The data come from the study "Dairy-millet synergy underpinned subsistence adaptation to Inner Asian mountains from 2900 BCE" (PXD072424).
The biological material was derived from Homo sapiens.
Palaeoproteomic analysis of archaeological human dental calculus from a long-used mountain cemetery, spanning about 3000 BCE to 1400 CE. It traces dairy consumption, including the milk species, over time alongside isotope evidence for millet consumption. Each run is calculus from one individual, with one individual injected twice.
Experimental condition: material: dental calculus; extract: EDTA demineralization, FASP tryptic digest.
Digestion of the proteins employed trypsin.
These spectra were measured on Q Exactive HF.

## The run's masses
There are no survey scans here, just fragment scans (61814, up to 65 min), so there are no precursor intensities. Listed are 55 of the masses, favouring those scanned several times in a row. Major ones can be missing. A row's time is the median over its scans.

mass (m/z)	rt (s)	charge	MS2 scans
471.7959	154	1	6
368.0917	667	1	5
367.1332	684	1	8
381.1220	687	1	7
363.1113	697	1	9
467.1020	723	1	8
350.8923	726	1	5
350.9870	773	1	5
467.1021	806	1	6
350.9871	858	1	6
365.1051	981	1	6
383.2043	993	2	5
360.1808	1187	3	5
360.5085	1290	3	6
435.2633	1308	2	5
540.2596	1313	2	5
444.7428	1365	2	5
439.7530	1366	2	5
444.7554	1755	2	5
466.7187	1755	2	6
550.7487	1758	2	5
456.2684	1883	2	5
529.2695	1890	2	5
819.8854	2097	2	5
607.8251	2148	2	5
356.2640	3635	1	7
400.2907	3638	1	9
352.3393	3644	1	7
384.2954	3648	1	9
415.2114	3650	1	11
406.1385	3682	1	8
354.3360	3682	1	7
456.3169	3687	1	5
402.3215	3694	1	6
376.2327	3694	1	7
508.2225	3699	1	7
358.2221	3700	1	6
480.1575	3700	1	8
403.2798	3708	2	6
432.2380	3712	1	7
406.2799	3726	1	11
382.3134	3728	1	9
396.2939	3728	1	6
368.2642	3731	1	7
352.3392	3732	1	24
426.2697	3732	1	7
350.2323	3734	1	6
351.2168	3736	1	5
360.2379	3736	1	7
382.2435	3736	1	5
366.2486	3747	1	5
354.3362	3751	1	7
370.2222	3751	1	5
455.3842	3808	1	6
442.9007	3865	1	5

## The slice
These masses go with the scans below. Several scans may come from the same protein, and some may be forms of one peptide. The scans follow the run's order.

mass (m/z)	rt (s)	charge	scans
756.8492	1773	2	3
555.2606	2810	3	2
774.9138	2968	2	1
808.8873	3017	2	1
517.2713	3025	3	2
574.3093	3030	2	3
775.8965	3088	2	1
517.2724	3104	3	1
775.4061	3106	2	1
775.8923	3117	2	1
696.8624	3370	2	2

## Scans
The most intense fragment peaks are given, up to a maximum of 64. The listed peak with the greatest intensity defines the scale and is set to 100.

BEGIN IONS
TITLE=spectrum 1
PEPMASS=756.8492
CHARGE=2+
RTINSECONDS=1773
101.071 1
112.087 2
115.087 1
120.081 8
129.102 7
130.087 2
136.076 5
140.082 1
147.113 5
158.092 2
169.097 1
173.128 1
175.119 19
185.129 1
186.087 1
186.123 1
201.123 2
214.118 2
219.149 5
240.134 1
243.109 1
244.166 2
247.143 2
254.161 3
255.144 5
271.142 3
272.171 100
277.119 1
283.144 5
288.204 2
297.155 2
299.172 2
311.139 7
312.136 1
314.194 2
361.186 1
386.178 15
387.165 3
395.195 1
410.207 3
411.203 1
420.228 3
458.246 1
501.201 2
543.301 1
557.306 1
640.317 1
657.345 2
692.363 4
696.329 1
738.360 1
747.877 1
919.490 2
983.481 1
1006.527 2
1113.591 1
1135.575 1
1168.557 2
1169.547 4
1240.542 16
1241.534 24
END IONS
What each peak is: none made
ID: no confident match

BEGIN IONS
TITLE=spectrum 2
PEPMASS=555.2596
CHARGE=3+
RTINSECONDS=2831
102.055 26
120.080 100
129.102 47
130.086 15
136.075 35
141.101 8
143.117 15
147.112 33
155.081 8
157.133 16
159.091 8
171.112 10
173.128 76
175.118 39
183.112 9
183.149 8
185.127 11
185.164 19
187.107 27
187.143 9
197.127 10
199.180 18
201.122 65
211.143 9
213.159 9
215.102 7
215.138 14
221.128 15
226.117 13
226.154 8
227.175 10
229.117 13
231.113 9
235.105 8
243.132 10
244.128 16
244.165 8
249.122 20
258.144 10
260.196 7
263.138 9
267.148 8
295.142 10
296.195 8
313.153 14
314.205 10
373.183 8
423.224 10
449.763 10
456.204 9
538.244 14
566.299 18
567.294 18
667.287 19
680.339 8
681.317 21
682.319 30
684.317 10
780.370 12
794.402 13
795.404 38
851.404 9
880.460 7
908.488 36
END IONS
What each peak is: {"102.055": "imm. E", "120.080": "imm. F", "129.102": "y(1)-H2O", "130.086": "y(1)-NH3", "147.112": "y(1)", "258.144": "y(2)-H2O", "423.224": "y(3)", "456.204": "b(4)", "538.244": "y(4)", "667.287": "y(5)", "684.317": "b(6)", "780.370": "y(6)", "851.404": "y(7)"}
ID: DPKN[Deamidated]N[Deamidated]LEALEDFEK
Est. probability: 0.85
Source protein: Lipocalin-1 (LCN1, P31025)

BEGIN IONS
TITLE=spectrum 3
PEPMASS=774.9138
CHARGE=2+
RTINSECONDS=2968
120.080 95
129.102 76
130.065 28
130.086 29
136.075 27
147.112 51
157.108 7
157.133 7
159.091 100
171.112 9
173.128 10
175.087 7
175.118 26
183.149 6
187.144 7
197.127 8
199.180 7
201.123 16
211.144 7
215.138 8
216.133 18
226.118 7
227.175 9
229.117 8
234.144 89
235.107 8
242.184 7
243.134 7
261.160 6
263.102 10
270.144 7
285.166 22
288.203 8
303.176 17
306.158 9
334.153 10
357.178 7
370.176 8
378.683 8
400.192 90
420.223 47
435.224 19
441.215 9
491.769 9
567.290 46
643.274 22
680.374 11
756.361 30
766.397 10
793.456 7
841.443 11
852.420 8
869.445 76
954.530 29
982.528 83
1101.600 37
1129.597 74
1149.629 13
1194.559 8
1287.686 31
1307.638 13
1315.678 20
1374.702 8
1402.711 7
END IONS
What each peak is: {"120.080": "imm. F", "129.102": "y(1)-H2O", "130.086": "y(1)-NH3", "147.112": "y(1)", "159.091": "imm. W", "199.180": "int. IL-CO", "215.138": "int. EI-CO", "216.133": "y(2)-H2O", "227.175": "int. IL", "234.144": "y(2)", "243.134": "int. EI", "261.160": "int. IF", "285.166": "b(2)", "306.158": "int. FW-CO", "334.153": "int. FW", "357.178": "int. NEI", "378.683": "b(6)(2+)", "400.192": "b(3)", "420.223": "y(3)", "435.224": "b(7)(2+)", "491.769": "b(8)(2+)", "567.290": "y(4)", "643.274": "b(5)", "680.374": "y(5)", "756.361": "b(6)", "766.397": "p-NH3(2+)", "793.456": "y(6)", "852.420": "b(7)-NH3", "869.445": "b(7)", "954.530": "a(8)", "982.528": "b(8)", "1101.600": "a(9)", "1129.597": "b(9)", "1149.629": "y(9)", "1287.686": "a(10)", "1315.678": "b(10)", "1374.702": "y(11)-H2O", "1402.711": "b(11)"}
ID: RQDNEILIFWSK
Est. probability: 0.99
Source protein: C-reactive protein (CRP, P02741)

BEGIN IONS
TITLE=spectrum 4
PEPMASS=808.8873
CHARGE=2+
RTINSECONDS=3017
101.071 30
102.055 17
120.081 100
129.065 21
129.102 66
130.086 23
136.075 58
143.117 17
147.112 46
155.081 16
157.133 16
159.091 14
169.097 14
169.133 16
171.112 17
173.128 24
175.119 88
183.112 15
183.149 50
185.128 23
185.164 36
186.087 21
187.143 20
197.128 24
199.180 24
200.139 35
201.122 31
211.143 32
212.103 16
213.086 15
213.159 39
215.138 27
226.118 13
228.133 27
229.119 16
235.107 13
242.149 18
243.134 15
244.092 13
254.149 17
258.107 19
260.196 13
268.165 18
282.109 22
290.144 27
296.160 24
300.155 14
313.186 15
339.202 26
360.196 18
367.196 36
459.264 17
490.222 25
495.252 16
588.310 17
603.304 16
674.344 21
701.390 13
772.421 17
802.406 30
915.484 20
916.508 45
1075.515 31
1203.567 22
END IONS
What each peak is: {"101.071": "imm. Q", "102.055": "imm. E", "175.119": "y(1)", "282.109": "b(3)-H2O", "290.144": "y(2)", "490.222": "y(4)", "603.304": "y(5)", "674.344": "y(6)", "802.406": "y(7)", "915.484": "y(8)", "1075.515": "y(9)", "1203.567": "y(10)"}
ID: DSPIQC[Carbamidomethyl]IQAIAEN[Deamidated]R as its M+1 isotope
Est. probability: 0.85
Source protein: Lactotransferrin (LTF, P02788)

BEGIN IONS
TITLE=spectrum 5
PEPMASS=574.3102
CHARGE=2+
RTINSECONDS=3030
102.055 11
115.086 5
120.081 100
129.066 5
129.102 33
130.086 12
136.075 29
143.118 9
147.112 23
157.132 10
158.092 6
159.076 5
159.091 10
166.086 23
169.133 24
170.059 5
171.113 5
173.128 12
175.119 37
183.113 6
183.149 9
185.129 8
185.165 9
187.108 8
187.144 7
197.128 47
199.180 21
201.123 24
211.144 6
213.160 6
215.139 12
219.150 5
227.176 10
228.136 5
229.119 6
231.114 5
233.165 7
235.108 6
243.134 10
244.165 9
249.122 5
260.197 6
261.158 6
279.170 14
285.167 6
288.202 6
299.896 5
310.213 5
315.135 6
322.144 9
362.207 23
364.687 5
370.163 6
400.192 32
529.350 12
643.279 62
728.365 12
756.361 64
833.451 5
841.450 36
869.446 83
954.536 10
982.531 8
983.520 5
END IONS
Against scan 3, the neutral mass is about 401.21 Da lighter. The peaks in common include scan 3's b(2), b(3), b(5), b(6), b(7) and b(8). Shifted by that mass: scan 3's y(4) to 166.086 (y(1) here), y(5) to 279.170 (y(2) here).
What each peak is: {"102.055": "imm. E", "120.081": "imm. F", "166.086": "y(1)", "261.158": "y(2)-H2O", "279.170": "y(2)", "285.167": "b(2)", "322.144": "b(5)(2+)", "400.192": "b(3)", "643.279": "b(5)", "728.365": "a(6)", "756.361": "b(6)", "841.450": "a(7)", "869.446": "b(7)", "954.536": "a(8)", "982.531": "b(8)"}
ID: RQDNEILIF
Est. probability: 0.99
Source protein: C-reactive protein (CRP, P02741)

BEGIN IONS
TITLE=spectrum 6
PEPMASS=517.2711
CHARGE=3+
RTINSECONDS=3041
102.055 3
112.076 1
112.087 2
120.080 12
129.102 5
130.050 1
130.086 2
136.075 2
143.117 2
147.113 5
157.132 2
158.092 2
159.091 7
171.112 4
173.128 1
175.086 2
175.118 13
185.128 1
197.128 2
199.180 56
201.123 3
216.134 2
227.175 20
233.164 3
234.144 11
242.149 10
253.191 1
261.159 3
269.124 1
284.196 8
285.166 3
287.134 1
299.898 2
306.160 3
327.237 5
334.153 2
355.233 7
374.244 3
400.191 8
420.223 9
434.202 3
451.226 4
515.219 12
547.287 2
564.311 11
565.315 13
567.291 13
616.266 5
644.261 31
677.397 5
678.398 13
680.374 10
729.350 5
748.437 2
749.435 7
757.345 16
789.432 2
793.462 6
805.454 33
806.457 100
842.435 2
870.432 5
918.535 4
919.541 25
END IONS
Against scan 3, this peptide measures about 0.98 Da heavier. Shared peaks include that scan's b(2), b(3), y(1), y(2), y(3), y(4), y(5) and y(6). Shifted by that mass: scan 3's b(5) to 644.261, b(6) to 757.345, b(7) to 870.432.
What each peak is: {"102.055": "imm. E", "112.087": "imm. R-NH3", "120.080": "imm. F", "129.102": "y(1)-H2O", "130.086": "y(1)-NH3", "147.113": "y(1)", "159.091": "imm. W", "216.134": "y(2)-H2O", "234.144": "y(2)", "285.166": "b(2)", "374.244": "int. LIF", "400.191": "b(3)", "420.223": "y(3)", "515.219": "b(4)", "567.291": "y(4)", "616.266": "a(5)", "644.261": "b(5)", "680.374": "y(5)", "729.350": "a(6)", "757.345": "b(6)", "793.462": "y(6)", "842.435": "a(7)", "870.432": "b(7)"}
ID: RQDN[Deamidated]EILIFWSK
Est. probability: 0.98
Source protein: C-reactive protein (CRP, P02741)

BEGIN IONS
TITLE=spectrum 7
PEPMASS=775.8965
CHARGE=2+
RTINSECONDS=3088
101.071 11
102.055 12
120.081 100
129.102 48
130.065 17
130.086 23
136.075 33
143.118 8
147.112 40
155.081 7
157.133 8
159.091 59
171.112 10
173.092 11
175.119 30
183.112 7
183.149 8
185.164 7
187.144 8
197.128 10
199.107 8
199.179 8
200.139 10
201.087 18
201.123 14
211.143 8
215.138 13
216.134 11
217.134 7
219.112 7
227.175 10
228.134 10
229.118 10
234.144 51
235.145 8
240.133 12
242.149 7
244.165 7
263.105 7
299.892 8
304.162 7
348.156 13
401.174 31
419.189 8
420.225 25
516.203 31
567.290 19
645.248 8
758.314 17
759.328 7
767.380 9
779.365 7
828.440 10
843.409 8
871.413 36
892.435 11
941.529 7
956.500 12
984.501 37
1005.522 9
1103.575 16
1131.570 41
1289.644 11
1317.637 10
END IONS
Compared with scan 6, this peptide measures about 0.99 Da heavier. Recurring here: scan 6's y(1), y(2), y(3) and y(4). Shifted by that mass: that scan's b(3) to 401.174, b(4) to 516.203, b(5) to 645.248, b(7) to 871.413.
What each peak is: {"102.055": "imm. E", "120.081": "imm. F", "129.102": "y(1)-H2O", "130.086": "y(1)-NH3", "147.112": "y(1)", "159.091": "imm. W", "199.179": "int. IL-CO", "216.134": "y(2)-H2O", "227.175": "int. IL", "234.144": "y(2)", "235.145": "y(2) iso1", "401.174": "b(3)", "420.225": "y(3)", "516.203": "b(4)", "567.290": "y(4)", "645.248": "b(5)", "767.380": "p-NH3(2+)", "871.413": "b(7)", "956.500": "a(8)", "984.501": "b(8)", "1103.575": "a(9)", "1131.570": "b(9)", "1289.644": "a(10)", "1317.637": "b(10)"}
ID: RQ[Deamidated]DN[Deamidated]EILIFWSK
Est. probability: 0.98
Source protein: C-reactive protein (CRP, P02741)

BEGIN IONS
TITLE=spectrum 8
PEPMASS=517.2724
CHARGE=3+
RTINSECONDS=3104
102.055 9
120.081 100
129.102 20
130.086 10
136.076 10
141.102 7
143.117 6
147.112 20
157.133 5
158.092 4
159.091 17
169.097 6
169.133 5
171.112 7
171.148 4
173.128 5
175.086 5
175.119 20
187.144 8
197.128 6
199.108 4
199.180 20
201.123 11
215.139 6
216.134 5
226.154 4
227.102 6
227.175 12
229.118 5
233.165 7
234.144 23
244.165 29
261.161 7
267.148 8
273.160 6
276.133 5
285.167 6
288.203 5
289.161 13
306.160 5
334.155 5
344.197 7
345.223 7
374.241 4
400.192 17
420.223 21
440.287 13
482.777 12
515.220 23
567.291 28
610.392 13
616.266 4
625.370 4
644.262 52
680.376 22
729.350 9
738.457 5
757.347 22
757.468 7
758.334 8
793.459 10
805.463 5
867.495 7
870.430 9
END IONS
The same precursor as scan 6. Recurring here: that scan's b(6), b(7), y(1), y(2), y(3), y(4), y(5) and y(6).
What each peak is: {"102.055": "imm. E", "120.081": "imm. F", "129.102": "y(1)-H2O", "130.086": "y(1)-NH3", "147.112": "y(1)", "159.091": "imm. W", "199.180": "int. IL-CO", "216.134": "y(2)-H2O", "227.175": "int. IL", "233.165": "int. IF-CO", "234.144": "y(2)", "261.161": "int. IF", "285.167": "b(2)", "306.160": "int. FW-CO", "334.155": "int. FW", "374.241": "int. LIF", "400.192": "b(3)", "420.223": "y(3)", "515.220": "b(4)", "567.291": "y(4)", "616.266": "a(5)", "644.262": "b(5)", "680.376": "y(5)", "729.350": "a(6)", "757.347": "b(6)", "793.459": "y(6)", "870.430": "b(7)"}
ID: RQDN[Deamidated]EILIFWSK
Est. probability: 0.99
Source protein: C-reactive protein (CRP, P02741)

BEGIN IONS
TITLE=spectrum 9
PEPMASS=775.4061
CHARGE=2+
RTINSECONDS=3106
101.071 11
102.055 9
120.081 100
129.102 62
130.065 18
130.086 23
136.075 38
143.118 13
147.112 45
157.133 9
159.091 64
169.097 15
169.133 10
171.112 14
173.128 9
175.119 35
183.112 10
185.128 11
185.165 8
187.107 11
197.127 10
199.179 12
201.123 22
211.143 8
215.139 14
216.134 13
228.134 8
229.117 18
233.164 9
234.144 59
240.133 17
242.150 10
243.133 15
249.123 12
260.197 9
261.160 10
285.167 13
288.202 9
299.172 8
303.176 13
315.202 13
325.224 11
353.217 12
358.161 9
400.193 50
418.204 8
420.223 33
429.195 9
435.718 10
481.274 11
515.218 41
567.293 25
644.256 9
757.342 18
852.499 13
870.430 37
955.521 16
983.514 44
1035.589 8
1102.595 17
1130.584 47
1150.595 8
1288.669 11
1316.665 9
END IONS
The same neutral mass as scan 8, at another charge and at about the same time. The peaks in common include scan 8's b(4), b(5), b(6), b(7), y(1), y(2), y(3) and y(4).
What each peak is: {"101.071": "imm. Q", "102.055": "imm. E", "120.081": "imm. F", "129.102": "y(1)-H2O", "130.086": "y(1)-NH3", "147.112": "y(1)", "159.091": "imm. W", "215.139": "int. EI-CO", "216.134": "y(2)-H2O", "233.164": "int. IF-CO", "234.144": "y(2)", "243.133": "int. EI", "261.160": "int. IF", "285.167": "b(2)", "358.161": "int. N[Deamidated]EI", "400.193": "b(3)", "420.223": "y(3)", "435.718": "b(7)(2+)", "515.218": "b(4)", "567.293": "y(4)", "644.256": "b(5)", "757.342": "b(6)", "870.430": "b(7)", "955.521": "a(8)", "983.514": "b(8)", "1035.589": "y(8)", "1130.584": "b(9)", "1288.669": "a(10)", "1316.665": "b(10)"}
ID: RQDN[Deamidated]EILIFWSK
Est. probability: 0.99
Source protein: C-reactive protein (CRP, P02741)

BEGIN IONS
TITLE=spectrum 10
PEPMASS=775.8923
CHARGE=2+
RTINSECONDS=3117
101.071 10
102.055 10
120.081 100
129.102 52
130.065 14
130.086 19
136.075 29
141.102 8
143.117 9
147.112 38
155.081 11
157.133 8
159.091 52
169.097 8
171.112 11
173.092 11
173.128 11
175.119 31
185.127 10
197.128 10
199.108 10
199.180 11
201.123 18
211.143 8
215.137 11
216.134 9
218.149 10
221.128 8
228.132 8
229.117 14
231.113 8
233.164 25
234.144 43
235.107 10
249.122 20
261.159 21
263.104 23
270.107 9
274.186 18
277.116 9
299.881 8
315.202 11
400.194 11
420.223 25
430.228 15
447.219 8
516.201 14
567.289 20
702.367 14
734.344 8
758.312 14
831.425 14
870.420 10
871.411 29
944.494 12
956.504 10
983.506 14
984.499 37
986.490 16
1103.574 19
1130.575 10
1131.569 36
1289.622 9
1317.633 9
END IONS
The same precursor as scan 7 and at about the same time. Recurring here: scan 7's b(7), b(8), b(9), b(10), y(1), y(2), y(3) and y(4).
What each peak is: {"102.055": "imm. E", "120.081": "imm. F", "129.102": "y(1)-H2O", "130.086": "y(1)-NH3", "147.112": "y(1)", "159.091": "imm. W", "216.134": "y(2)-H2O", "234.144": "y(2)", "420.223": "y(3)", "516.201": "b(4)", "567.289": "y(4)", "871.411": "b(7)", "956.504": "a(8)", "984.499": "b(8)", "1103.574": "a(9)", "1131.569": "b(9)", "1317.633": "b(10)"}
ID: RQ[Deamidated]DN[Deamidated]EILIFWSK
Est. probability: 0.95
Source protein: C-reactive protein (CRP, P02741)

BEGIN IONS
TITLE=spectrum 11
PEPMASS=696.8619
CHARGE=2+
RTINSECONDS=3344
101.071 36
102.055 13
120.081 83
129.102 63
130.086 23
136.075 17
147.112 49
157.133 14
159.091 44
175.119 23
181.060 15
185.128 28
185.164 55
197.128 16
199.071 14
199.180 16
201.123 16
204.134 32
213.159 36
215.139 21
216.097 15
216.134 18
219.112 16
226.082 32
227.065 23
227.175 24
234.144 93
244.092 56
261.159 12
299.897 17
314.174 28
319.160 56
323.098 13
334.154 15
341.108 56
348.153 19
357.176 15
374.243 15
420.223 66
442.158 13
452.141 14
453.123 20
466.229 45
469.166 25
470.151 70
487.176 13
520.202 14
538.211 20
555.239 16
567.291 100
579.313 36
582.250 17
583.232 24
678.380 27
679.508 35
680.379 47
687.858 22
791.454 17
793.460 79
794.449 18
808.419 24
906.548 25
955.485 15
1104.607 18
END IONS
Compared with scan 3, the neutral mass is about 156.10 Da lighter. Shared peaks include scan 3's y(1), y(2), y(3), y(4), y(5) and y(6). Shifted by that mass: that scan's b(3) to 244.092 (b(2) here), b(5) to 487.176 (b(4) here).
What each peak is: {"101.071": "a(1)", "102.055": "imm. E", "120.081": "imm. F", "129.102": "y(1)-H2O", "130.086": "y(1)-NH3", "147.112": "y(1)", "159.091": "imm. W", "199.180": "int. IL-CO", "216.097": "a(2)", "216.134": "y(2)-H2O", "226.082": "b(2)-H2O", "227.065": "b(2)-NH3", "227.175": "int. IL", "234.144": "y(2)", "244.092": "b(2)", "261.159": "int. IF", "334.154": "int. FW", "341.108": "b(3)-NH3", "357.176": "int. NEI", "374.243": "int. LIF", "420.223": "y(3)", "469.166": "b(4)-H2O", "470.151": "b(4)-NH3", "487.176": "b(4)", "567.291": "y(4)", "582.250": "b(5)-H2O", "583.232": "b(5)-NH3", "680.379": "y(5)", "687.858": "p-H2O(2+)", "793.460": "y(6)", "808.419": "b(7)-H2O", "906.548": "y(7)", "955.485": "b(8)-H2O"}
ID: QDNEILIFWSK
Est. probability: 0.99
Source protein: C-reactive protein (CRP, P02741)

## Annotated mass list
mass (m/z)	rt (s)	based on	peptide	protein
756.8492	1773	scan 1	not assigned	-
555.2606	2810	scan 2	DPKN[Deamidated]N[Deamidated]LEALEDFEK	LCN1
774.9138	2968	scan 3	RQDNEILIFWSK	CRP
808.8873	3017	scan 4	DSPIQC[Carbamidomethyl]IQAIAEN[Deamidated]R as its M+1 isotope	LTF
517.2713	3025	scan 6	RQDN[Deamidated]EILIFWSK	CRP
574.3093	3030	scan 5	RQDNEILIF	CRP
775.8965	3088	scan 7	RQ[Deamidated]DN[Deamidated]EILIFWSK	CRP
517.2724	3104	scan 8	RQDN[Deamidated]EILIFWSK	CRP
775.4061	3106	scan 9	RQDN[Deamidated]EILIFWSK	CRP
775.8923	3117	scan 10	RQ[Deamidated]DN[Deamidated]EILIFWSK	CRP
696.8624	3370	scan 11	QDNEILIFWSK	CRP

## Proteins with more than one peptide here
- Scans 3, 5, 6, 7, 8, 9, 10 and 11: 3 peptides of C-reactive protein (CRP, P02741). These scans cover residues 76-87 of its 224 residues.